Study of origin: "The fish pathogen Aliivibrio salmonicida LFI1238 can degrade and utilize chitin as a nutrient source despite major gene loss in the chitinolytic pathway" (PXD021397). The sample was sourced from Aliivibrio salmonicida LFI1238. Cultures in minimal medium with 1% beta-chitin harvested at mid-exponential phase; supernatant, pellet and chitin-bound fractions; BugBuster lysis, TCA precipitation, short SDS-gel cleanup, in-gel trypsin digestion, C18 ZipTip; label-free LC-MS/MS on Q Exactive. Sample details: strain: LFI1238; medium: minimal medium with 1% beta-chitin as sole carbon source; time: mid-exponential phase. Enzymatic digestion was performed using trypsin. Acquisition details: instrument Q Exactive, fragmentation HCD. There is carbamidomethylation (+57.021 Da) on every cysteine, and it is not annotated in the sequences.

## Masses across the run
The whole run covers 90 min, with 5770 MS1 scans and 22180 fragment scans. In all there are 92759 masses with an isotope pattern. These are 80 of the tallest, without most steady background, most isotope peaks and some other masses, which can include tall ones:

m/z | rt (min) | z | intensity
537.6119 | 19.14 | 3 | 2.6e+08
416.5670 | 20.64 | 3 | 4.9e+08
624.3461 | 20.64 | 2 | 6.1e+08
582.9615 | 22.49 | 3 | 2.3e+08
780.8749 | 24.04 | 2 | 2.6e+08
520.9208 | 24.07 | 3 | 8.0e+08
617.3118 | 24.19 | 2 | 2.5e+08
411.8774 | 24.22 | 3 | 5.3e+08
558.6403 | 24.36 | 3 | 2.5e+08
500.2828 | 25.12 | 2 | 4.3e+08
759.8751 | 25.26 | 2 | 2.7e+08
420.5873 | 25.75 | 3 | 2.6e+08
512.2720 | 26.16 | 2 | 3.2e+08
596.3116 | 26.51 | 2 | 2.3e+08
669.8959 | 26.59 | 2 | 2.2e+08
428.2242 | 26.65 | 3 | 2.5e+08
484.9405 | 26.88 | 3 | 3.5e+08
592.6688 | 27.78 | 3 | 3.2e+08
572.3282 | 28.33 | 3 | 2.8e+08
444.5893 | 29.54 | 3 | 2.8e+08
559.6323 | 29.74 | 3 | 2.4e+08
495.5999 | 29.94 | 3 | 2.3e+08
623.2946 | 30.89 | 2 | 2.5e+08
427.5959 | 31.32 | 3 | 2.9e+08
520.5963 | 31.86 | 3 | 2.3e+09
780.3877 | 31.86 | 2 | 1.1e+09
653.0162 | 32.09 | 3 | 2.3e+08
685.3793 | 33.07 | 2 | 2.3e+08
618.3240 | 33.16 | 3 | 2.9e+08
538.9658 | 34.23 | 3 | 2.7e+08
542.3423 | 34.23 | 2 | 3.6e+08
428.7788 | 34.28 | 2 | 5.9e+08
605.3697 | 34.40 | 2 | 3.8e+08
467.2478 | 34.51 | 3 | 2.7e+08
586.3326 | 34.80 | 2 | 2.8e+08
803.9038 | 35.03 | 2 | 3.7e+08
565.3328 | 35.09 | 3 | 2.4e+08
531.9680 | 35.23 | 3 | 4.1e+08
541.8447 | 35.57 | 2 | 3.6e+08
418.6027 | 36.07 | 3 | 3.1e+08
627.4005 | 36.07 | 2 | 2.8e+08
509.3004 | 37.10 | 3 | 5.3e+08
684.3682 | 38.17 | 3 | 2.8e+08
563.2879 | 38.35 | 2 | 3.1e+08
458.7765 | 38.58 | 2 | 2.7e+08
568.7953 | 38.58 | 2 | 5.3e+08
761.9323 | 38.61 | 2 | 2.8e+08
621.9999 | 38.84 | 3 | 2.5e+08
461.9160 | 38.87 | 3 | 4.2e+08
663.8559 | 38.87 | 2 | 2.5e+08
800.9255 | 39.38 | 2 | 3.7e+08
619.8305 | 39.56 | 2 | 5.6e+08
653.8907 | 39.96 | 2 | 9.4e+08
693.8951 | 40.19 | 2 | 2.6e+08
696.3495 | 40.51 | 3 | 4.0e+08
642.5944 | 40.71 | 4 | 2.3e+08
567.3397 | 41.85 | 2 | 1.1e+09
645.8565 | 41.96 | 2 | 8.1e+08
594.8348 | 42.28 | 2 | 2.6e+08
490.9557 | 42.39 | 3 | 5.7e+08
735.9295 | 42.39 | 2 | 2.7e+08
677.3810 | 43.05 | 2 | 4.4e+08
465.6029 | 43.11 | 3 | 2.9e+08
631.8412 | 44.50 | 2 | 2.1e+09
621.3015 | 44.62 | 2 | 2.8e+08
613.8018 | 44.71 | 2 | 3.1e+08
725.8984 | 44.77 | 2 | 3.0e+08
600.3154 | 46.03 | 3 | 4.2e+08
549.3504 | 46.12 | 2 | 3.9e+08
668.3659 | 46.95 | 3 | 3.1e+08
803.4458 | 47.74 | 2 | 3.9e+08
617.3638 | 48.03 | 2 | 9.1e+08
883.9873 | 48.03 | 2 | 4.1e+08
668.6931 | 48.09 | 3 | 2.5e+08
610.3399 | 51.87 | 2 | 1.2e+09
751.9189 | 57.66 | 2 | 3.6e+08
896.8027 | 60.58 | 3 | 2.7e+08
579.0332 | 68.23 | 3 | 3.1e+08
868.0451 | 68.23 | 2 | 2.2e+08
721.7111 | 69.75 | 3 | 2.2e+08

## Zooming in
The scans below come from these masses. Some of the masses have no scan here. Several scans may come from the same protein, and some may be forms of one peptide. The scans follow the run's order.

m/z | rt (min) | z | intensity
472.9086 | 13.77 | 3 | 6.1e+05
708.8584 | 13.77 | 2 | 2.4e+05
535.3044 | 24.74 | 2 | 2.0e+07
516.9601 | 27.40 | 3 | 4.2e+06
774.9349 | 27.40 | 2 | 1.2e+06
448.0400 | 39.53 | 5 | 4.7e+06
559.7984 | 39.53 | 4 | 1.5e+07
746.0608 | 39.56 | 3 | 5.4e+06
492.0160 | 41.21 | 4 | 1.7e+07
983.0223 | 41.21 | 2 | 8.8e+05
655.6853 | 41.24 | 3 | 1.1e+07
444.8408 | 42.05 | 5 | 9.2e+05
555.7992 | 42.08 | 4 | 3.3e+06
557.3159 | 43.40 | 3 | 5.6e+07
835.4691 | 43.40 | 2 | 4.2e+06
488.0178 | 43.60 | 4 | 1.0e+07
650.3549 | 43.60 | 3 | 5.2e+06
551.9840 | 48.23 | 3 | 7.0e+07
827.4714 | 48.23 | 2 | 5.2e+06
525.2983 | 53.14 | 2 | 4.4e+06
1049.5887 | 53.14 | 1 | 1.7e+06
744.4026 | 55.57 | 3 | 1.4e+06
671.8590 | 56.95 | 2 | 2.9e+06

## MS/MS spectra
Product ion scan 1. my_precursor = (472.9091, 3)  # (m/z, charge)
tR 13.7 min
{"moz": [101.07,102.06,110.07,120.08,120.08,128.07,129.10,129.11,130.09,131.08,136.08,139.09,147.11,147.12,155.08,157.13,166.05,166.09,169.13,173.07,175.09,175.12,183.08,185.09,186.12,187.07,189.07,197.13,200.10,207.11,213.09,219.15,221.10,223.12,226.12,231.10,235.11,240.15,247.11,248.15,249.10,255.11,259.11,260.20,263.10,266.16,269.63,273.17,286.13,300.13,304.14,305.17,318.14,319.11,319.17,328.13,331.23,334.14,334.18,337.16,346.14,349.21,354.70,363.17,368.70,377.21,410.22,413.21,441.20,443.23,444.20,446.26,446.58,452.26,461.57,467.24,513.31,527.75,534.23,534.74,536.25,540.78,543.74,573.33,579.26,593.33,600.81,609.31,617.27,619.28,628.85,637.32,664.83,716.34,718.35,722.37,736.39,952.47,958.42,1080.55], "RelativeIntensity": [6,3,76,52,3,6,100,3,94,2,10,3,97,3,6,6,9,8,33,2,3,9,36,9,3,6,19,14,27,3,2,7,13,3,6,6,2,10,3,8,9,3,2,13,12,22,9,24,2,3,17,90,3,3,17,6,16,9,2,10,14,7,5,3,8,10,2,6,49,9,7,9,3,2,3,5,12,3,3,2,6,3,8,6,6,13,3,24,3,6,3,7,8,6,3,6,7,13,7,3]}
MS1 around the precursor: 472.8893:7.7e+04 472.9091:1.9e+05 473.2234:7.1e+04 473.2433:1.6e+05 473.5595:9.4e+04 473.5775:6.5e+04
Peptide call: AQHKTEEFDAIK
Match probability: 99%
Also possible: none
Assigned peaks: 101.07 (Imm-Q), 102.06 (Imm-E), 110.07 (Imm-H), 120.08 (Imm-F), 129.10 (y1-H2O), 130.09 (y1-NH3), 147.11 (y1), 183.08 (b2-NH3), 187.07 (int. DA), 200.10 (b2), 213.09 (int. TE-H2O), 231.10 (int. TE), 235.11 (int. FD-CO), 260.20 (y2), 263.10 (int. FD), 266.16 (int. HK), 331.23 (y3), 334.14 (int. FDA), 337.16 (b3), 446.26 (y4), 467.24 (precursor-NH3^3+), 534.74 (b9-H2O^2+), 540.78 (y9^2+), 543.74 (b9^2+), 579.26 (b10^2+), 593.33 (y5), 609.31 (y10^2+), 664.83 (y11-NH3^2+), 722.37 (y6), 952.47 (y8), 1080.55 (y9)

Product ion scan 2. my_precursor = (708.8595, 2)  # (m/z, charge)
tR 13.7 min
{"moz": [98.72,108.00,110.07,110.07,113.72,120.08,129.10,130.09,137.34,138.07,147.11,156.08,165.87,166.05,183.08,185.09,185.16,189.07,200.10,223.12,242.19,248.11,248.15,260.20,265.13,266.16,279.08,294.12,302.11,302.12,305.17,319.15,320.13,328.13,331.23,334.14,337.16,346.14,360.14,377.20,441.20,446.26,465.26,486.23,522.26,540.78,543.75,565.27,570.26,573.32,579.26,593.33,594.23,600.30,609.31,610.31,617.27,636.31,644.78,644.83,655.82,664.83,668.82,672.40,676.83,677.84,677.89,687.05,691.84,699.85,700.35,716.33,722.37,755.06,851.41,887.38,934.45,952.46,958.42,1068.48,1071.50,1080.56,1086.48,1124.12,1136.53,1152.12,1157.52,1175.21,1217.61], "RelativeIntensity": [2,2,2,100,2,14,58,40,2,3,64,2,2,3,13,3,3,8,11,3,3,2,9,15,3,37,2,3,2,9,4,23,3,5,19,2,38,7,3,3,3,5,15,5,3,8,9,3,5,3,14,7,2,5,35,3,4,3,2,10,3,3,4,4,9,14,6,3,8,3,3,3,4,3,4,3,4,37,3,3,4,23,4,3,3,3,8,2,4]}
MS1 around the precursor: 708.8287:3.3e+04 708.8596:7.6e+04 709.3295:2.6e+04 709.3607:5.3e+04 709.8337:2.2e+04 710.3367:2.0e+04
The same neutral mass as scan 1, at another charge and at about the same time. Recurring here: that scan's y3, y4, y5, y6, y8, y9, y9^2+ and y10^2+.
Peptide call: AQHKTEEFDAIK
Match probability: 99%
Also possible: none
Assigned peaks: 110.07 (Imm-H), 120.08 (Imm-F), 129.10 (y1-H2O), 130.09 (y1-NH3), 147.11 (y1), 183.08 (b2-NH3), 200.10 (b2), 242.19 (y2-H2O), 260.20 (y2), 266.16 (int. HK), 319.15 (b3-H2O), 320.13 (b3-NH3), 331.23 (y3), 334.14 (int. FDA), 337.16 (b3), 360.14 (int. TEE), 446.26 (y4), 465.26 (b4), 486.23 (b8^2+), 540.78 (y9^2+), 543.75 (b9^2+), 570.26 (b10-H2O^2+), 579.26 (b10^2+), 593.33 (y5), 600.30 (y10-H2O^2+), 609.31 (y10^2+), 699.85 (precursor-H2O^2+), 700.35 (precursor-NH3^2+), 722.37 (y6), 851.41 (y7), 934.45 (y8-H2O), 952.46 (y8), 1068.48 (b9-H2O), 1080.56 (y9), 1086.48 (b9), 1157.52 (b10), 1217.61 (y10)

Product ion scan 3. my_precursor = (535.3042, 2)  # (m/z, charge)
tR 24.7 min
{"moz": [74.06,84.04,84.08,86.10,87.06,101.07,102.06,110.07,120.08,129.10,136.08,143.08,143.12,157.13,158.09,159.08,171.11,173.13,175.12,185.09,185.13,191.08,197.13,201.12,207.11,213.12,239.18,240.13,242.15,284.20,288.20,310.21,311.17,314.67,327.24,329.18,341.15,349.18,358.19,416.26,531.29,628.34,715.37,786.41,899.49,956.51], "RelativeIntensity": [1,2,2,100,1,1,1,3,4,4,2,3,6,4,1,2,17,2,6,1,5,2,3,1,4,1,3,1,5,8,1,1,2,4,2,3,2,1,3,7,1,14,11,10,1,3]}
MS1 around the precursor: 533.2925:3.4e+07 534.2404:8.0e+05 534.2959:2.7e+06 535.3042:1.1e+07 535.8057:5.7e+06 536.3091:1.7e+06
Peptide call: IGLASPDQIR
Match probability: 99%
Also possible: none
Assigned peaks: 84.04 (Imm-Q-NH3), 86.10 (Imm-L/I), 101.07 (Imm-Q), 143.12 (a2), 157.13 (int. LA-CO), 158.09 (y1-NH3), 159.08 (int. AS), 171.11 (b2), 175.12 (y1), 185.09 (int. SP), 185.13 (int. LA), 242.15 (int. QI), 284.20 (b3), 288.20 (y2), 314.67 (y5^2+), 329.18 (int. GLAS), 341.15 (int. PDQ), 349.18 (y6-H2O^2+), 358.19 (y6^2+), 416.26 (y3), 531.29 (y4), 628.34 (y5), 715.37 (y6), 786.41 (y7), 899.49 (y8), 956.51 (y9)

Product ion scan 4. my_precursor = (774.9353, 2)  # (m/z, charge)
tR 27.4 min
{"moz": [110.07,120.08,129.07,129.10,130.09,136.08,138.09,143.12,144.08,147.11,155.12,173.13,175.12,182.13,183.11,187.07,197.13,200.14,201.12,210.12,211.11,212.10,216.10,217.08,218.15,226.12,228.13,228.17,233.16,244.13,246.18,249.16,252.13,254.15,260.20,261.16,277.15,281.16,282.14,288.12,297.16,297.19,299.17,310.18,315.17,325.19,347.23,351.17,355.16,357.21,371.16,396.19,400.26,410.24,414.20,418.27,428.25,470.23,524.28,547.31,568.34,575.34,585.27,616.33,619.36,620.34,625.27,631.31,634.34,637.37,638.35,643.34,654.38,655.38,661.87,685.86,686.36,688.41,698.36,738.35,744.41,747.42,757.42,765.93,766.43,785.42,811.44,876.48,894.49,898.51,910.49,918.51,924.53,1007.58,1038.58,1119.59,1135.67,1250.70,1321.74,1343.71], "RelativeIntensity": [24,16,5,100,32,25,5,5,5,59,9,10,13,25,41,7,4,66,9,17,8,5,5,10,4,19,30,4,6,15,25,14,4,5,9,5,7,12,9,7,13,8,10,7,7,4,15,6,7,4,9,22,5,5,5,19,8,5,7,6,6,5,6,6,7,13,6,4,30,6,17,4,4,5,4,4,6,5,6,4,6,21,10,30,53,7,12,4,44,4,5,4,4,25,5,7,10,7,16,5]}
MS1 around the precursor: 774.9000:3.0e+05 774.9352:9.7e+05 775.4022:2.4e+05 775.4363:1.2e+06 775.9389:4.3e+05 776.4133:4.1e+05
Peptide call: QVADKLFISEATVK
Match probability: 99%
Also possible: none
Assigned peaks: 120.08 (Imm-F), 129.10 (y1-H2O), 130.09 (y1-NH3), 147.11 (y1), 173.13 (int. IS-CO), 183.11 (int. IS-H2O), 187.07 (int. AD), 200.14 (a2), 201.12 (int. IS), 210.12 (b2-H2O), 211.11 (b2-NH3), 217.08 (int. SE), 228.13 (b2), 228.17 (y2-H2O), 233.16 (int. LF-CO), 244.13 (int. DK), 246.18 (y2), 261.16 (int. LF), 281.16 (b3-H2O), 282.14 (b3-NH3), 288.12 (int. SEA), 299.17 (b3), 315.17 (int. ADK), 347.23 (y3), 357.21 (int. DKL), 396.19 (b4-H2O), 400.26 (y4-H2O), 414.20 (b4), 418.27 (y4), 428.25 (int. ADKL), 524.28 (b5-H2O), 547.31 (y5), 568.34 (y10^2+), 616.33 (y6-H2O), 634.34 (y6), 637.37 (b6-H2O), 638.35 (b6-NH3), 643.34 (b12-H2O^2+), 655.38 (b6), 747.42 (y7), 765.93 (precursor-H2O^2+), 766.43 (precursor-NH3^2+), 785.42 (b7-NH3), 876.48 (y8-H2O), 894.49 (y8), 898.51 (b8-NH3), 1007.58 (y9), 1135.67 (y10), 1250.70 (y11), 1321.74 (y12)

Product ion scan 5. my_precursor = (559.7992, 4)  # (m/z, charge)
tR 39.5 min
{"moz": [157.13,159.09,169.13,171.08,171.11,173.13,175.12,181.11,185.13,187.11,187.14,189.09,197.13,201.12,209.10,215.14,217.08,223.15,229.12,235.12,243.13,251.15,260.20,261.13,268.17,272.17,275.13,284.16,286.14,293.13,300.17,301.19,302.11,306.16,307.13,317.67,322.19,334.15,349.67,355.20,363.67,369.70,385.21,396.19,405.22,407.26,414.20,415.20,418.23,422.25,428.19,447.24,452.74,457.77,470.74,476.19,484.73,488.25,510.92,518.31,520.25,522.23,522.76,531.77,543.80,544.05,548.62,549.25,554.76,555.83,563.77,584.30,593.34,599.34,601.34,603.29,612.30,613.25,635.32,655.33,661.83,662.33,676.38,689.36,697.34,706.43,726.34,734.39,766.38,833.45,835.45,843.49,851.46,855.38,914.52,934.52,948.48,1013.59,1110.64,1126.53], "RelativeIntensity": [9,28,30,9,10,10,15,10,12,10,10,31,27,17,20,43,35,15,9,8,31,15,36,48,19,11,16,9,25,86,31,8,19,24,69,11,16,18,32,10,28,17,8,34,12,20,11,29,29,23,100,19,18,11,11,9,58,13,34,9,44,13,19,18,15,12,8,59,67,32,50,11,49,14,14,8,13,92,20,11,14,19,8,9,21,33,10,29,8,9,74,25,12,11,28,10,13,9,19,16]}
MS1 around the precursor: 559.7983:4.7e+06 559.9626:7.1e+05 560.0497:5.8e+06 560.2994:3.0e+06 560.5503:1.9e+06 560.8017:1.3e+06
Peptide call: DRM[Oxidation]GHIELASPVAHIWFLK
Match probability: 99%
Also possible: none
Assigned peaks: 157.13 (int. LA-CO), 159.09 (Imm-W), 169.13 (int. PV-CO), 181.11 (int. AH-CO), 185.13 (int. LA), 197.13 (int. PV), 209.10 (int. AH), 215.14 (int. IE-CO), 223.15 (int. HI-CO), 243.13 (int. IE), 251.15 (int. HI), 260.20 (y2), 268.17 (int. PVA), 272.17 (int. IW-CO), 284.16 (int. SPV), 300.17 (int. IW), 307.13 (b5^2+), 322.19 (int. AHI), 334.15 (int. WF), 355.20 (int. ASPV), 363.67 (b6^2+), 405.22 (int. PVAH), 407.26 (y3), 422.25 (y6^2+), 428.19 (b7^2+), 447.24 (int. IWF), 457.77 (y7^2+), 476.19 (b4), 484.73 (b8^2+), 510.92 (b14^3+), 518.31 (int. PVAHI), 520.25 (b9^2+), 543.80 (precursor-CH4SO^4+), 544.05 (precursor-CH4SO^4+ isotope), 548.62 (b15^3+), 549.25 (b5-CH4SO), 554.76 (b10-H2O^2+), 555.83 (y9^2+), 563.77 (b10^2+), 584.30 (int. HIWF), 593.34 (y4), 599.34 (y10^2+), 603.29 (b11-H2O^2+), 612.30 (b11^2+), 613.25 (b5), 661.83 (b12^2+), 662.33 (b6-CH4SO), 697.34 (b13^2+), 706.43 (y5), 726.34 (b6), 843.49 (y6), 855.38 (b7), 914.52 (y7), 1013.59 (y8), 1110.64 (y9), 1126.53 (b10)
Probable co-eluting peptide: GIDVVLSEMR (2+), giving 171.11 (b2), 175.12 (y1), 286.14 (b3), 306.16 (y2), 385.21 (b4), 635.32 (y5), 734.39 (y6), 833.45 (y7), 948.48 (y8)

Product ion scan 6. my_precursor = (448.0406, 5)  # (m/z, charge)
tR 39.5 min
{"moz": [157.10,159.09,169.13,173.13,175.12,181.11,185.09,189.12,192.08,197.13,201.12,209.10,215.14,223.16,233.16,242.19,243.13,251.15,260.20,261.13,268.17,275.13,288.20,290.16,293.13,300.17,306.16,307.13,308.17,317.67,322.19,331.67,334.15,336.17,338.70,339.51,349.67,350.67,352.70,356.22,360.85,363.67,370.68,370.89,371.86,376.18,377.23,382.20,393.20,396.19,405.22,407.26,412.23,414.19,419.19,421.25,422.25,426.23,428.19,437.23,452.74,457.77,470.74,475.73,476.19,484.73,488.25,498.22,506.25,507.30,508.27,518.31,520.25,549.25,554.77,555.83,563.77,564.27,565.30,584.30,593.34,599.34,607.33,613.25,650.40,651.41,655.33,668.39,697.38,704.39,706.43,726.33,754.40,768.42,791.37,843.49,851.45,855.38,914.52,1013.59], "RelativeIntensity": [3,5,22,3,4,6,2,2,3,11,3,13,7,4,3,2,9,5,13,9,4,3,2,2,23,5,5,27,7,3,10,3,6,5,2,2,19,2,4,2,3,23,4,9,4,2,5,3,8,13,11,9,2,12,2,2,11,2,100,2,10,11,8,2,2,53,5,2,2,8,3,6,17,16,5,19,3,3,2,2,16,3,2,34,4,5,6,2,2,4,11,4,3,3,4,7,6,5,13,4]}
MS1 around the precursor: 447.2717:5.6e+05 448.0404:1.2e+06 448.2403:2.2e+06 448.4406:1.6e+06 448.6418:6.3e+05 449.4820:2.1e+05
Same neutral mass as scan 5, at another charge and at about the same time. Shared peaks include that scan's y5, y6, y6^2+, y7, y7^2+, y8, y9^2+ and y10^2+.
Peptide call: DRM[Oxidation]GHIELASPVAHIWFLK
Match probability: 99%
Also possible: none
Assigned peaks: 157.10 (int. SP-CO), 159.09 (Imm-W), 169.13 (int. PV-CO), 181.11 (int. AH-CO), 185.09 (int. SP), 197.13 (int. PV), 209.10 (int. AH), 215.14 (int. IE-CO), 223.16 (int. HI-CO), 242.19 (y2-H2O), 243.13 (int. IE), 251.15 (int. HI), 260.20 (y2), 268.17 (int. PVA), 300.17 (int. IW), 306.16 (int. WF-CO), 307.13 (b5^2+), 308.17 (int. GHI), 322.19 (int. AHI), 334.15 (int. WF), 356.22 (int. IEL), 363.67 (b6^2+), 370.89 (y9^3+), 376.18 (b10^3+), 405.22 (int. PVAH), 407.26 (y3), 419.19 (b7-H2O^2+), 421.25 (int. VAHI), 422.25 (y6^2+), 428.19 (b7^2+), 437.23 (int. HIW), 457.77 (y7^2+), 475.73 (b8-H2O^2+), 476.19 (b4), 484.73 (b8^2+), 498.22 (int. RM[Oxidation]GH), 507.30 (y8^2+), 508.27 (int. AHIW), 518.31 (int. PVAHI), 520.25 (b9^2+), 549.25 (b5-CH4SO), 554.77 (b10-H2O^2+), 555.83 (y9^2+), 563.77 (b10^2+), 564.27 (b10^2+ isotope), 584.30 (int. HIWF), 593.34 (y4), 599.34 (y10^2+), 613.25 (b5), 704.39 (int. PVAHIW), 706.43 (y5), 726.33 (b6), 791.37 (b7-CH4SO), 843.49 (y6), 855.38 (b7), 914.52 (y7), 1013.59 (y8)

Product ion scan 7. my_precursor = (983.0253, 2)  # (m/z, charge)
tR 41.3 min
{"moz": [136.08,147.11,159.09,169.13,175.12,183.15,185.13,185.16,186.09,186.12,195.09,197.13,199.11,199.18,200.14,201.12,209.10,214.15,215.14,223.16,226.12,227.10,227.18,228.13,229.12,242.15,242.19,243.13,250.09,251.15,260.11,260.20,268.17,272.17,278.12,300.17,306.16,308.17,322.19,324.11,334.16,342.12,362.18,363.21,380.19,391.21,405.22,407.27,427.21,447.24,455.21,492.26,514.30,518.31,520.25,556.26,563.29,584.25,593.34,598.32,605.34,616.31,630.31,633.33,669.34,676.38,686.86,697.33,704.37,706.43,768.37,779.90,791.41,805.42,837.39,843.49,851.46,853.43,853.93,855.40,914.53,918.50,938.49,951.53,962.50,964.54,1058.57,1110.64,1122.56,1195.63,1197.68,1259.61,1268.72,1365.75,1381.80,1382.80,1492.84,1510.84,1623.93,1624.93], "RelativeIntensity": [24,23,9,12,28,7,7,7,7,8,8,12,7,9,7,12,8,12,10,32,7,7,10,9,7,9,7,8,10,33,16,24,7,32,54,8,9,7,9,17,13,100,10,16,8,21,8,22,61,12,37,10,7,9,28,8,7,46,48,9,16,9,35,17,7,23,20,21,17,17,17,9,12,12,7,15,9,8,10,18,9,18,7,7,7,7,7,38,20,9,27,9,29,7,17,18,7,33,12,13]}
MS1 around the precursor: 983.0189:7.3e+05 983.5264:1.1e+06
Relative to scan 6, the neutral mass is about 271.13 Da lighter. Shared peaks include that scan's y2, y3, y4, y5, y6 and y7. Shifted by that mass: scan 6's b5 to 342.12 (b3 here), b6 to 455.21 (b4 here), b7 to 584.25 (b5 here).
Peptide call: M[Oxidation]GHIELASPVAHIWFLK
Match probability: 99%
Also possible: none
Assigned peaks: 147.11 (y1), 159.09 (Imm-W), 169.13 (int. PV-CO), 185.13 (int. LA), 195.09 (int. GH), 197.13 (int. PV), 209.10 (int. AH), 215.14 (int. IE-CO), 223.16 (int. HI-CO), 242.19 (y2-H2O), 243.13 (int. IE), 251.15 (int. HI), 260.20 (y2), 268.17 (int. PVA), 278.12 (b3-CH4SO), 300.17 (int. IW), 306.16 (int. WF-CO), 308.17 (int. GHI), 322.19 (int. AHI), 324.11 (b3-H2O), 334.16 (int. WF), 342.12 (b3), 362.18 (int. HIE-H2O), 380.19 (int. HIE), 391.21 (b4-CH4SO), 405.22 (int. PVAH), 407.27 (y3), 427.21 (a4), 447.24 (int. IWF), 455.21 (b4), 518.31 (int. PVAHI), 520.25 (b5-CH4SO), 556.26 (a5), 584.25 (b5), 593.34 (y4), 630.31 (b12^2+), 633.33 (b6-CH4SO), 669.34 (a6), 686.86 (b13^2+), 697.33 (b6), 704.37 (b7-CH4SO), 706.43 (y5), 768.37 (b7), 779.90 (b14^2+), 791.41 (b8-CH4SO), 837.39 (b8-H2O), 843.49 (y6), 853.43 (b15^2+), 853.93 (b15^2+ isotope), 855.40 (b8), 914.53 (y7), 1058.57 (b11-CH4SO), 1110.64 (y9), 1122.56 (b11), 1195.63 (b12-CH4SO), 1197.68 (y10), 1259.61 (b12), 1268.72 (y11), 1381.80 (y12), 1382.80 (y12 isotope), 1492.84 (y13-H2O), 1510.84 (y13), 1623.93 (y14), 1624.93 (y14 isotope)

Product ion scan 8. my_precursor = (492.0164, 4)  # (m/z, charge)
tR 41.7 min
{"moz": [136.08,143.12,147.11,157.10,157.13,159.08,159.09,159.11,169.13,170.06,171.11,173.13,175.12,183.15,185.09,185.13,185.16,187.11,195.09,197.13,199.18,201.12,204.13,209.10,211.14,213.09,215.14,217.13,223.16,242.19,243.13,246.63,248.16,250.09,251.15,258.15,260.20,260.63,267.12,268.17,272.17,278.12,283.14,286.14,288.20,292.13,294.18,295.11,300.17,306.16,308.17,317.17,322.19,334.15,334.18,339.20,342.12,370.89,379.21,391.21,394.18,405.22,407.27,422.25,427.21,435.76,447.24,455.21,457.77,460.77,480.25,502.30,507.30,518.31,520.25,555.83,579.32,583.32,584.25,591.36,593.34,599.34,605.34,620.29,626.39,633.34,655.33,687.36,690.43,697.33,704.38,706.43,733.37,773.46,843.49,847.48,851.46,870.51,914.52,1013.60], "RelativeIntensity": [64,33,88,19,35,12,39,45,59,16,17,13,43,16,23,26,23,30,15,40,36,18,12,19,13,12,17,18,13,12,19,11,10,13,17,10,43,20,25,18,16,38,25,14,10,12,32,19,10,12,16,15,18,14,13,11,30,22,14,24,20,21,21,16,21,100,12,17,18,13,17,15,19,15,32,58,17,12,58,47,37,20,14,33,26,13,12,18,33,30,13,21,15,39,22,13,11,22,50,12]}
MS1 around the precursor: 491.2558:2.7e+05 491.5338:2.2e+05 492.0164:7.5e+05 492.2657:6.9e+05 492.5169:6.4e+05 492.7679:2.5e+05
Same neutral mass as scan 7, in a different charge state and at about the same time. The peaks in common include that scan's b6, y1, y2, y3, y4, y5, y6 and y7.
Peptide call: M[Oxidation]GHIELASPVAHIWFLK
Match probability: 99%
Also possible: none
Assigned peaks: 147.11 (y1), 159.09 (Imm-W), 204.13 (y3^2+), 242.19 (y2-H2O), 260.20 (y2), 268.17 (int. PVA), 278.12 (b3-CH4SO), 308.17 (int. GHI), 322.19 (int. AHI), 342.12 (b3), 370.89 (y9^3+), 391.21 (b4-CH4SO), 405.22 (int. PVAH), 407.27 (y3), 422.25 (y6^2+), 427.21 (a4), 447.24 (int. IWF), 455.21 (b4), 457.77 (y7^2+), 507.30 (y8^2+), 518.31 (int. PVAHI), 520.25 (b5-CH4SO), 555.83 (y9^2+), 584.25 (b5), 593.34 (y4), 599.34 (y10^2+), 633.34 (b6-CH4SO), 697.33 (b6), 706.43 (y5), 843.49 (y6), 914.52 (y7), 1013.60 (y8)

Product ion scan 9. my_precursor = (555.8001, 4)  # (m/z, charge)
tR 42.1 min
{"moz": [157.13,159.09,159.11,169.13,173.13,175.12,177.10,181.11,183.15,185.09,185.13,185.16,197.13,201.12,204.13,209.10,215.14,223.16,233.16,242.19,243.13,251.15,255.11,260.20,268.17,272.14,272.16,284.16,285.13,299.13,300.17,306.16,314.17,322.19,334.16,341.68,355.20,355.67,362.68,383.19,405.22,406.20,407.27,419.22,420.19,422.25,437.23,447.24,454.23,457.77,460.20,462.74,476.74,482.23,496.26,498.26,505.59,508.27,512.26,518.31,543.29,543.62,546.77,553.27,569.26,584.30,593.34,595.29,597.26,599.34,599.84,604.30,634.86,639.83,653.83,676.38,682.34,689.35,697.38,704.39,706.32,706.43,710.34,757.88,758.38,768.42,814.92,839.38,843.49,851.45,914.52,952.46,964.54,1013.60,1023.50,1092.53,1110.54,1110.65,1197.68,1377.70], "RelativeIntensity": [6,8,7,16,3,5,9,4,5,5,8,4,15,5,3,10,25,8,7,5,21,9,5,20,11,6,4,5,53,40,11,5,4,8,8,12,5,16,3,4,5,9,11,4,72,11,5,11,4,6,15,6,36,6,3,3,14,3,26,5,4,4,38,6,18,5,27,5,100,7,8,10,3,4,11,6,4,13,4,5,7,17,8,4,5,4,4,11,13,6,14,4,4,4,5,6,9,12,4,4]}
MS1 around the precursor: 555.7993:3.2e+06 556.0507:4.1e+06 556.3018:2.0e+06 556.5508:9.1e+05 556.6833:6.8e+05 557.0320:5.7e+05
Compared with scan 6, this peptide measures about 16.00 Da lighter. The peaks in common include that scan's y4, y5, y6, y6^2+, y7, y7^2+, y8 and y10^2+. Shifted by that mass, divided by the ion's charge: that scan's b4 to 460.20, b5 to 597.26, b5^2+ to 299.13, b6 to 710.34, b6^2+ to 355.67.
Peptide call: DRMGHIELASPVAHIWFLK
Match probability: 99%
Also possible: none
Assigned peaks: 157.13 (int. LA-CO), 159.09 (Imm-W), 169.13 (int. PV-CO), 181.11 (int. AH-CO), 185.09 (int. SP), 185.13 (int. LA), 197.13 (int. PV), 204.13 (y3^2+), 209.10 (int. AH), 215.14 (int. IE-CO), 223.16 (int. HI-CO), 242.19 (y2-H2O), 243.13 (int. IE), 251.15 (int. HI), 255.11 (b2-NH3), 260.20 (y2), 268.17 (int. PVA), 272.14 (b2), 272.16 (int. LAS), 284.16 (int. SPV), 299.13 (b5^2+), 300.17 (int. IW), 306.16 (int. WF-CO), 314.17 (int. ELA), 322.19 (int. AHI), 334.16 (int. WF), 355.20 (int. ASPV), 355.67 (b6^2+), 405.22 (int. PVAH), 407.27 (y3), 420.19 (b7^2+), 422.25 (y6^2+), 437.23 (int. HIW), 447.24 (int. IWF), 457.77 (y7^2+), 460.20 (b4), 476.74 (b8^2+), 482.23 (int. RMGH), 505.59 (b14^3+), 508.27 (int. AHIW), 512.26 (b9^2+), 518.31 (int. PVAHI), 543.29 (b15^3+), 543.62 (b15^3+ isotope), 546.77 (b10-H2O^2+), 569.26 (a5), 584.30 (int. HIWF), 593.34 (y4), 595.29 (b11-H2O^2+), 597.26 (b5), 599.34 (y10^2+), 599.84 (y10^2+ isotope), 604.30 (b11^2+), 634.86 (y11^2+), 653.83 (b12^2+), 682.34 (a6), 689.35 (b13^2+), 704.39 (int. PVAHIW), 706.43 (y5), 710.34 (b6), 757.88 (b14^2+), 758.38 (b14^2+ isotope), 839.38 (b7), 843.49 (y6), 914.52 (y7), 952.46 (b8), 1013.60 (y8), 1023.50 (b9), 1092.53 (b10-H2O), 1110.54 (b10), 1110.65 (y9), 1197.68 (y10), 1377.70 (b13)

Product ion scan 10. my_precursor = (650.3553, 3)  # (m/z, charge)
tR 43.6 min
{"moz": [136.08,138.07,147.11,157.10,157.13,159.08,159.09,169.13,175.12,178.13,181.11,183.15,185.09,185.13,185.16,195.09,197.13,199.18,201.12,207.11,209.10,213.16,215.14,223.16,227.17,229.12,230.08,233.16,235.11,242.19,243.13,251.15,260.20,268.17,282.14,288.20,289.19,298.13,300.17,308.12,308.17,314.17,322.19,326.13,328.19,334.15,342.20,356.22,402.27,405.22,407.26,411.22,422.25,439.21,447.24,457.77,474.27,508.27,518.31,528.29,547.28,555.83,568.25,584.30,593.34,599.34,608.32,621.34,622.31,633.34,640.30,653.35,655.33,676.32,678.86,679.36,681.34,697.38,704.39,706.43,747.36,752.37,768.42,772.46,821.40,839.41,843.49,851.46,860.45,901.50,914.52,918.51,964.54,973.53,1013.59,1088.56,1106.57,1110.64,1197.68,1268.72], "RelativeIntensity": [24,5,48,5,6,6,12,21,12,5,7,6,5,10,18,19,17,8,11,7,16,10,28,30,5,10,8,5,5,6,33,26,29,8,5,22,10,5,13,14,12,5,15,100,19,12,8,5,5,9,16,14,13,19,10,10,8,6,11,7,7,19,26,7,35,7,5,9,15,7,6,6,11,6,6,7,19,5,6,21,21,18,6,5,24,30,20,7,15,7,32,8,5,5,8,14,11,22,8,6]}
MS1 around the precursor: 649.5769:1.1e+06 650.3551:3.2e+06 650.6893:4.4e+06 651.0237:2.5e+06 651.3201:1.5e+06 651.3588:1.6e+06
Against scan 7, the neutral mass is about 15.99 Da lighter. The peaks in common include scan 7's y3, y4, y5, y6, y7, y9, y10 and y11. Moved by the same mass: that scan's b3 to 326.13, b4 to 439.21, b5 to 568.25, b6 to 681.34, b7 to 752.37.
Peptide call: MGHIELASPVAHIWFLK
Match probability: 99%
Also possible: none
Assigned peaks: 147.11 (y1), 157.10 (int. SP-CO), 157.13 (int. LA-CO), 159.08 (int. AS), 159.09 (Imm-W), 169.13 (int. PV-CO), 181.11 (int. AH-CO), 185.09 (int. SP), 185.13 (int. LA), 195.09 (int. GH), 197.13 (int. PV), 209.10 (int. AH), 215.14 (int. IE-CO), 223.16 (int. HI-CO), 242.19 (y2-H2O), 243.13 (int. IE), 251.15 (int. HI), 260.20 (y2), 268.17 (int. PVA), 298.13 (a3), 300.17 (int. IW), 308.12 (b3-H2O), 308.17 (int. GHI), 314.17 (int. ELA), 322.19 (int. AHI), 326.13 (b3), 334.15 (int. WF), 356.22 (int. IEL), 405.22 (int. PVAH), 407.26 (y3), 411.22 (a4), 422.25 (y6^2+), 439.21 (b4), 447.24 (int. IWF), 457.77 (y7^2+), 508.27 (int. AHIW), 518.31 (int. PVAHI), 555.83 (y9^2+), 568.25 (b5), 584.30 (int. HIWF), 593.34 (y4), 599.34 (y10^2+), 622.31 (b12^2+), 653.35 (a6), 678.86 (b13^2+), 679.36 (b13^2+ isotope), 681.34 (b6), 704.39 (int. PVAHIW), 706.43 (y5), 752.37 (b7), 821.40 (b8-H2O), 839.41 (b8), 843.49 (y6), 914.52 (y7), 1013.59 (y8), 1088.56 (b11-H2O), 1106.57 (b11), 1110.64 (y9), 1197.68 (y10), 1268.72 (y11)

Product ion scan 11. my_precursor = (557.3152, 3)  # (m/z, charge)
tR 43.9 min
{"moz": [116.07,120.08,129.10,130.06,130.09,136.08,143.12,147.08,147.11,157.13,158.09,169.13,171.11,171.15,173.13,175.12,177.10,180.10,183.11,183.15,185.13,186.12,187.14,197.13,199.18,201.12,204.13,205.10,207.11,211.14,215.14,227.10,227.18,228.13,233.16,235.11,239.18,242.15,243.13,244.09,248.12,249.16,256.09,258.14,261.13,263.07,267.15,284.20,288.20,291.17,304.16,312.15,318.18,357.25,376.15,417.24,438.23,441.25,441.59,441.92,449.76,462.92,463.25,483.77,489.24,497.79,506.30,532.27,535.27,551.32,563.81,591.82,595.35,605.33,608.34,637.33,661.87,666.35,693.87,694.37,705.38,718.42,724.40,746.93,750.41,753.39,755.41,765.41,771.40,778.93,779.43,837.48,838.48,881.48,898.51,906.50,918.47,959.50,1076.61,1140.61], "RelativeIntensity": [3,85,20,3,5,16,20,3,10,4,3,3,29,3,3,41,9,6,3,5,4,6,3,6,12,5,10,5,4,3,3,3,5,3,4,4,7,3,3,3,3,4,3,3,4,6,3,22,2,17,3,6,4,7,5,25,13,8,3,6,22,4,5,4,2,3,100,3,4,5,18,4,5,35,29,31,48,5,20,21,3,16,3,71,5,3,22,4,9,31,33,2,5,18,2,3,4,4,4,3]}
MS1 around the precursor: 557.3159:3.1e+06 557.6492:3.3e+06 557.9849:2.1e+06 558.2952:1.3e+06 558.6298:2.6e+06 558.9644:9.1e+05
Peptide call: IGLLM[Oxidation]DIPLRDIER
Match probability: 99%
Also possible: none
Assigned peaks: 143.12 (a2), 158.09 (y1-NH3), 171.11 (b2), 175.12 (y1), 284.20 (b3), 304.16 (y2), 376.15 (int. LM[Oxidation]D), 417.24 (y3), 441.25 (y7-NH3^2+), 449.76 (y7^2+), 462.92 (y11^3+), 463.25 (y11^3+ isotope), 489.24 (int. LLM[Oxidation]D), 497.79 (y8-NH3^2+), 506.30 (y8^2+), 532.27 (y4), 563.81 (y9^2+), 595.35 (int. PLRDI), 605.33 (y10-CH4SO^2+), 637.33 (y10^2+), 661.87 (y11-CH4SO^2+), 693.87 (y11^2+), 694.37 (y11^2+ isotope), 718.42 (y12-CH4SO^2+), 724.40 (int. PLRDIE), 746.93 (y13-CH4SO^2+), 750.41 (y12^2+), 778.93 (y13^2+), 779.43 (y13^2+ isotope), 881.48 (y7-NH3), 898.51 (y7)
Probable co-eluting peptide: TKENIGAGFFGLFSGK (3+), giving 147.11 (y1), 204.13 (y2), 291.17 (y3), 438.23 (y4), 551.32 (y5), 608.34 (y6), 755.41 (y7), 771.40 (b8), 918.47 (b9), 959.50 (y9)

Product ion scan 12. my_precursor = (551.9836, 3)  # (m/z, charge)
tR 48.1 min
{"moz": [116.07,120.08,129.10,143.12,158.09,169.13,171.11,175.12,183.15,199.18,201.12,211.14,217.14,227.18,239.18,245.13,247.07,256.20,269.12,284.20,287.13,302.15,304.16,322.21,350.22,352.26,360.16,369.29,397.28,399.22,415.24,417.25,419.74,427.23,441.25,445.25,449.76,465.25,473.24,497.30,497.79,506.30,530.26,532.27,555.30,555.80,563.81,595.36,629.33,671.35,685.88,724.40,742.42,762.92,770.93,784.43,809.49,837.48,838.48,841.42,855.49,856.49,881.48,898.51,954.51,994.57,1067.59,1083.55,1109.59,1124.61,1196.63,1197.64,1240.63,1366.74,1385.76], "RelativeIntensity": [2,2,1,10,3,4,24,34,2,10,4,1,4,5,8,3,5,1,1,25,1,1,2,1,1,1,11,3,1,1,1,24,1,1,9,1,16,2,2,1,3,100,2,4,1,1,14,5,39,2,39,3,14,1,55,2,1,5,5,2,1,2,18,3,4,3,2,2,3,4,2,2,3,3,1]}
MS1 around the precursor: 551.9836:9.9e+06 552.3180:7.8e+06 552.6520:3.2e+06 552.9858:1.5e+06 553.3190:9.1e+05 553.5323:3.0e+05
Against scan 11, this peptide measures about 15.99 Da lighter. The peaks in common include that scan's y1, y2, y3, y4, y7, y7^2+, y8^2+ and y9^2+. Shifted by that mass, divided by the ion's charge: scan 11's y10^2+ to 629.33, y11^2+ to 685.88, y12^2+ to 742.42, y13^2+ to 770.93.
Peptide call: IGLLMDIPLRDIER
Match probability: 99%
Also possible: none
Assigned peaks: 143.12 (a2), 158.09 (y1-NH3), 171.11 (b2), 175.12 (y1), 183.15 (int. IP-CO), 199.18 (int. LL-CO), 211.14 (int. IP), 217.14 (int. LM-CO), 227.18 (int. LL), 245.13 (int. LM), 247.07 (int. MD), 256.20 (a3), 284.20 (b3), 287.13 (y2-NH3), 304.16 (y2), 360.16 (int. LMD), 369.29 (a4), 397.28 (b4), 415.24 (int. GLLM), 417.25 (y3), 441.25 (y7-NH3^2+), 449.76 (y7^2+), 473.24 (int. LLMD), 497.30 (y8-H2O^2+), 497.79 (y8-NH3^2+), 506.30 (y8^2+), 532.27 (y4), 555.30 (y9-NH3^2+), 555.80 (y9-NH3^2+ isotope), 563.81 (y9^2+), 595.36 (int. PLRDI), 629.33 (y10^2+), 671.35 (y5-NH3), 685.88 (y11^2+), 724.40 (int. PLRDIE), 742.42 (y12^2+), 770.93 (y13^2+), 784.43 (y6-NH3), 881.48 (y7-NH3), 898.51 (y7), 994.57 (y8-NH3), 1109.59 (y9-NH3), 1240.63 (y10-NH3)

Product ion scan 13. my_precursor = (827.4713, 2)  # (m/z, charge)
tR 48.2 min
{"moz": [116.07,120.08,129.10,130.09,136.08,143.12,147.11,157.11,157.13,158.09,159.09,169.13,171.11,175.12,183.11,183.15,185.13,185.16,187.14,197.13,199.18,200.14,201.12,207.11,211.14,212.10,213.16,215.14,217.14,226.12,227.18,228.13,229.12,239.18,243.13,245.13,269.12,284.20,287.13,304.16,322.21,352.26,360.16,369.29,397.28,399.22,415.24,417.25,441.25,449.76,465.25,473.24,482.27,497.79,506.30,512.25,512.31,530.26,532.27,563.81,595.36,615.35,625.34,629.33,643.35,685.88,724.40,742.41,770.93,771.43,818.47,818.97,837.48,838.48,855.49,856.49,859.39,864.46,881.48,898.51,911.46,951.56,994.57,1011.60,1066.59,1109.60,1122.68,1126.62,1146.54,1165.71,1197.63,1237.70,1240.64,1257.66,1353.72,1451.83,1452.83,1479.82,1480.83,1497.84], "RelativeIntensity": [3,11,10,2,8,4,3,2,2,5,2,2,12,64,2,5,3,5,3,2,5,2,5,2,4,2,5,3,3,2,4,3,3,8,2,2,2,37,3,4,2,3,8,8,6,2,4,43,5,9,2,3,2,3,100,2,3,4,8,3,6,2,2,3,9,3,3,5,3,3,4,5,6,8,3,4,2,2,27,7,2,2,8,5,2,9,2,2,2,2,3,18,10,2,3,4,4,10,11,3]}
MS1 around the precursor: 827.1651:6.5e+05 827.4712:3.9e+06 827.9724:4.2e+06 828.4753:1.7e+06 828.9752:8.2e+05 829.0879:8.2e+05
Same neutral mass as scan 12, in a different charge state and at about the same time. Shared peaks include that scan's y7, y7^2+, y8^2+, y9^2+, y10^2+, y11^2+, y12^2+ and y13^2+.
Peptide call: IGLLMDIPLRDIER
Match probability: 99%
Also possible: none
Assigned peaks: 143.12 (a2), 157.11 (y1-H2O), 158.09 (y1-NH3), 171.11 (b2), 175.12 (y1), 183.15 (int. IP-CO), 199.18 (int. LL-CO), 201.12 (int. DI-CO), 211.14 (int. IP), 215.14 (int. IE-CO), 217.14 (int. LM-CO), 227.18 (int. LL), 229.12 (int. DI), 243.13 (int. IE), 245.13 (int. LM), 284.20 (b3), 287.13 (y2-NH3), 304.16 (y2), 360.16 (int. LMD), 369.29 (a4), 397.28 (b4), 415.24 (int. GLLM), 417.25 (y3), 441.25 (y7-NH3^2+), 449.76 (y7^2+), 473.24 (int. LLMD), 482.27 (int. PLRD), 497.79 (y8-NH3^2+), 506.30 (y8^2+), 532.27 (y4), 563.81 (y9^2+), 595.36 (int. PLRDI), 615.35 (a6), 625.34 (b6-H2O), 629.33 (y10^2+), 643.35 (b6), 685.88 (y11^2+), 724.40 (int. PLRDIE), 742.41 (y12^2+), 770.93 (y13^2+), 771.43 (y13^2+ isotope), 818.47 (precursor-H2O^2+), 818.97 (precursor-NH3^2+), 881.48 (y7-NH3), 898.51 (y7), 994.57 (y8-NH3), 1011.60 (y8), 1109.60 (y9-NH3), 1122.68 (b10), 1126.62 (y9), 1237.70 (b11), 1240.64 (y10-NH3), 1257.66 (y10), 1353.72 (y11-NH3), 1451.83 (a13), 1452.83 (a13 isotope), 1479.82 (b13), 1480.83 (b13 isotope)

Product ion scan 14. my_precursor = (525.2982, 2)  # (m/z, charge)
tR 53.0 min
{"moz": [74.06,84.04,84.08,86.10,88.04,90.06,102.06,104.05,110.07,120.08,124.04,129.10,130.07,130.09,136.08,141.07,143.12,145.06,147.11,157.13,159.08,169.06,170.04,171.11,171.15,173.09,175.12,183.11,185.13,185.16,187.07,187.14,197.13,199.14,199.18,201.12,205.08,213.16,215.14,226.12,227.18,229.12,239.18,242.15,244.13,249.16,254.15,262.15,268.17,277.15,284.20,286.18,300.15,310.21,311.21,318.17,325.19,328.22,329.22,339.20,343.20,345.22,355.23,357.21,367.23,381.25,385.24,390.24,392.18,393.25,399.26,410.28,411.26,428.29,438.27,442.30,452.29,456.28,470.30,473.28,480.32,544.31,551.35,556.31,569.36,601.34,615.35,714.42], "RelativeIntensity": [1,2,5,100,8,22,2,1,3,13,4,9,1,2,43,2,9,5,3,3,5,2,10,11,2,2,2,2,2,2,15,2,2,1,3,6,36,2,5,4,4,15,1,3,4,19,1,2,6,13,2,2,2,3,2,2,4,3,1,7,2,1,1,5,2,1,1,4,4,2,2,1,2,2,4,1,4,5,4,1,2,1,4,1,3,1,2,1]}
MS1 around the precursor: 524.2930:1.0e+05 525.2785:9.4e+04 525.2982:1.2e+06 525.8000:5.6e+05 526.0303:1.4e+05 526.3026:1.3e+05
Peptide call: VAATLLYLDA
Match probability: 99%
Also possible: none
Assigned peaks: 74.06 (Imm-T), 86.10 (Imm-L/I), 88.04 (Imm-D), 90.06 (y1), 136.08 (Imm-Y), 143.12 (a2), 171.11 (b2), 173.09 (int. AT), 187.07 (y2-H2O), 187.14 (int. TL-CO), 197.13 (int. TL-H2O), 199.18 (int. LL-CO), 201.12 (int. LD-CO), 205.08 (y2), 215.14 (int. TL), 226.12 (int. AAT-H2O), 227.18 (int. LL), 229.12 (int. LD), 242.15 (b3), 244.13 (int. AAT), 249.16 (int. LY-CO), 268.17 (int. ATL-H2O), 277.15 (int. LY), 286.18 (int. ATL), 300.15 (y3-H2O), 310.21 (int. TLL-H2O), 318.17 (y3), 325.19 (b4-H2O), 328.22 (int. TLL), 343.20 (b4), 357.21 (int. AATL), 390.24 (int. LLY), 392.18 (int. YLD), 399.26 (int. ATLL), 428.29 (a5), 438.27 (b5-H2O), 456.28 (b5), 551.35 (b6-H2O), 569.36 (b6), 714.42 (b7-H2O)

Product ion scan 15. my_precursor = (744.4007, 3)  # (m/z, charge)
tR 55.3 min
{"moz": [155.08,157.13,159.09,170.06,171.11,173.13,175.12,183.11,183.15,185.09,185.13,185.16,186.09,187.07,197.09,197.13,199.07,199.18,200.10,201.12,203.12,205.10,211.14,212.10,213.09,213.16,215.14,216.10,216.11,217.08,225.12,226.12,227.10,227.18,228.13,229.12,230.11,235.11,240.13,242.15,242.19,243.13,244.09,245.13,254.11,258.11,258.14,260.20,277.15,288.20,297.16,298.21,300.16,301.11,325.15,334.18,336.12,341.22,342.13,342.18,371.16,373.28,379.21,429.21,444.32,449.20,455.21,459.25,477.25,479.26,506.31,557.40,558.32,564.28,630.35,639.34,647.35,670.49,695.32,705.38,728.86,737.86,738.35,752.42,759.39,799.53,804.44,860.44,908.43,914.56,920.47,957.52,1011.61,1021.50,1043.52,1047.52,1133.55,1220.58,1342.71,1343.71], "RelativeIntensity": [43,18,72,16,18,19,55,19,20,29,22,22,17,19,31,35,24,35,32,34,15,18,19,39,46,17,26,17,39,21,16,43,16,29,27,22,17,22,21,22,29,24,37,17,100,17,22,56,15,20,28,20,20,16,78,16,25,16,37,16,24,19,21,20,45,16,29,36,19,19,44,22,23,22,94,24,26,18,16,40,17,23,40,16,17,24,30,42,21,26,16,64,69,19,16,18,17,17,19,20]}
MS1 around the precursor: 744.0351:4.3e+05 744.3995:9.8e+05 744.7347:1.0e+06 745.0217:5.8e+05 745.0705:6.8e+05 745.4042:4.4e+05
Peptide call: AGADGYLLKDSEPDELIALLK
Match probability: 90%
Also possible: none
Assigned peaks: 200.10 (b3), 242.19 (y2-H2O), 260.20 (y2), 373.28 (y3), 444.32 (y4), 506.31 (y9^2+), 557.40 (y5), 670.49 (y6), 799.53 (y7), 914.56 (y8), 1011.61 (y9), 1220.58 (b12), 1342.71 (y12), 1343.71 (y12 isotope)

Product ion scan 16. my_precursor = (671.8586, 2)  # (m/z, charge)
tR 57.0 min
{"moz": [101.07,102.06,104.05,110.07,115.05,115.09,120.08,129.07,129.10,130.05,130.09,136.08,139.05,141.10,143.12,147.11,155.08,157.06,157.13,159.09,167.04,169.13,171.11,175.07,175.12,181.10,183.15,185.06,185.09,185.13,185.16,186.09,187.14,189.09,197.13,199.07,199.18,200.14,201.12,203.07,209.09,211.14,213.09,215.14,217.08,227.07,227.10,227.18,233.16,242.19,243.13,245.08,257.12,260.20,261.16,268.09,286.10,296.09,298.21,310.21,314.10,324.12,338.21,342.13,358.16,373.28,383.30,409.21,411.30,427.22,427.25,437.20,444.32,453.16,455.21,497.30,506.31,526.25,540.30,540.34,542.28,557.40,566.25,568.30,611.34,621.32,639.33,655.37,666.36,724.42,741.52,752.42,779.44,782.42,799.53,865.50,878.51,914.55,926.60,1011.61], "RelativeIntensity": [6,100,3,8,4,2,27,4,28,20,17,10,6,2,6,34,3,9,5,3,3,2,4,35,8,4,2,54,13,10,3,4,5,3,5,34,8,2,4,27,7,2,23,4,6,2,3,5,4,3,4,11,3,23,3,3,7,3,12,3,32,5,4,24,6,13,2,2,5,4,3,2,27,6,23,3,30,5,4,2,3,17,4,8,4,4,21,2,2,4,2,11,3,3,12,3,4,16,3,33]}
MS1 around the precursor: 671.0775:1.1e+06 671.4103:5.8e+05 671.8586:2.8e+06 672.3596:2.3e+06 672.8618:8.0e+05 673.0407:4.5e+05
Relative to scan 15, this peptide measures about 888.48 Da lighter. The peaks in common include that scan's y2, y3, y4, y5, y7, y8, y9 and y9^2+.
Peptide call: DSEPDELIALLK
Match probability: 99%
Also possible: none
Assigned peaks: 102.06 (Imm-E), 129.10 (y1-H2O), 130.09 (y1-NH3), 147.11 (y1), 175.07 (a2), 185.06 (b2-H2O), 203.07 (b2), 242.19 (y2-H2O), 260.20 (y2), 298.21 (int. LIA), 314.10 (b3-H2O), 324.12 (int. EPD-H2O), 342.13 (int. EPD), 358.16 (int. DEL), 373.28 (y3), 411.30 (int. LIAL), 427.25 (int. ELIA), 444.32 (y4), 455.21 (int. PDEL), 497.30 (y9-H2O^2+), 506.31 (y9^2+), 557.40 (y5), 568.30 (int. PDELI), 639.33 (int. PDELIA), 799.53 (y7), 914.55 (y8), 1011.61 (y9)

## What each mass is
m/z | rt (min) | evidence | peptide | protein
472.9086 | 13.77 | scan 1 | AQHKTEEFDAIK | rpoC
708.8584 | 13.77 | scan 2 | AQHKTEEFDAIK | rpoC
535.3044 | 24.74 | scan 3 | IGLASPDQIR | rpoC
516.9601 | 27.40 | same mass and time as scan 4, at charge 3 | QVADKLFISEATVK | narP
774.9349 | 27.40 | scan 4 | QVADKLFISEATVK | narP
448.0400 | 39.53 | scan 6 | DRM[Oxidation]GHIELASPVAHIWFLK | rpoC
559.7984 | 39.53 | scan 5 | DRM[Oxidation]GHIELASPVAHIWFLK | rpoC
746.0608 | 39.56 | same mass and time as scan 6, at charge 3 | DRM[Oxidation]GHIELASPVAHIWFLK | rpoC
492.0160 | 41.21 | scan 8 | M[Oxidation]GHIELASPVAHIWFLK | rpoC
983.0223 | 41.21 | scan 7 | M[Oxidation]GHIELASPVAHIWFLK | rpoC
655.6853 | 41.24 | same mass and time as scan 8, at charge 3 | M[Oxidation]GHIELASPVAHIWFLK | rpoC
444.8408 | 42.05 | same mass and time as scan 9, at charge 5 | DRMGHIELASPVAHIWFLK | rpoC
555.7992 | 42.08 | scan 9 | DRMGHIELASPVAHIWFLK | rpoC
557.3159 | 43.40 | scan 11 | IGLLM[Oxidation]DIPLRDIER | rpoC
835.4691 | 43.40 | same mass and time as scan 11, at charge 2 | IGLLM[Oxidation]DIPLRDIER | rpoC
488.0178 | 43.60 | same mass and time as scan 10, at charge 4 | MGHIELASPVAHIWFLK | rpoC
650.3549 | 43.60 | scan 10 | MGHIELASPVAHIWFLK | rpoC
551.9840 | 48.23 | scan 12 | IGLLMDIPLRDIER | rpoC
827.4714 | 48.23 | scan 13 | IGLLMDIPLRDIER | rpoC
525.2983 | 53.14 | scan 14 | VAATLLYLDA | narP
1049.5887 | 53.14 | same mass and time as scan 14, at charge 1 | VAATLLYLDA | narP
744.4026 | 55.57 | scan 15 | AGADGYLLKDSEPDELIALLK | narP
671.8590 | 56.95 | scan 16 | DSEPDELIALLK | narP

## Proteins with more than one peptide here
- Scans 1, 2, 3, 5, 6, 7, 8, 9, 10, 11, 12 and 13: 5 peptides of DNA-directed RNA polymerase subunit beta' (rpoC, B6ENR2). These scans cover residues 10-31, 100-118 and 124-137 of its 1401 residues.
- Scans 4, 14, 15 and 16: 4 peptides of Nitrate/nitrite response regulator protein NarP (narP, B6EJS3). These scans cover residues 96-116, 165-178 and 194-203 of its 203 residues.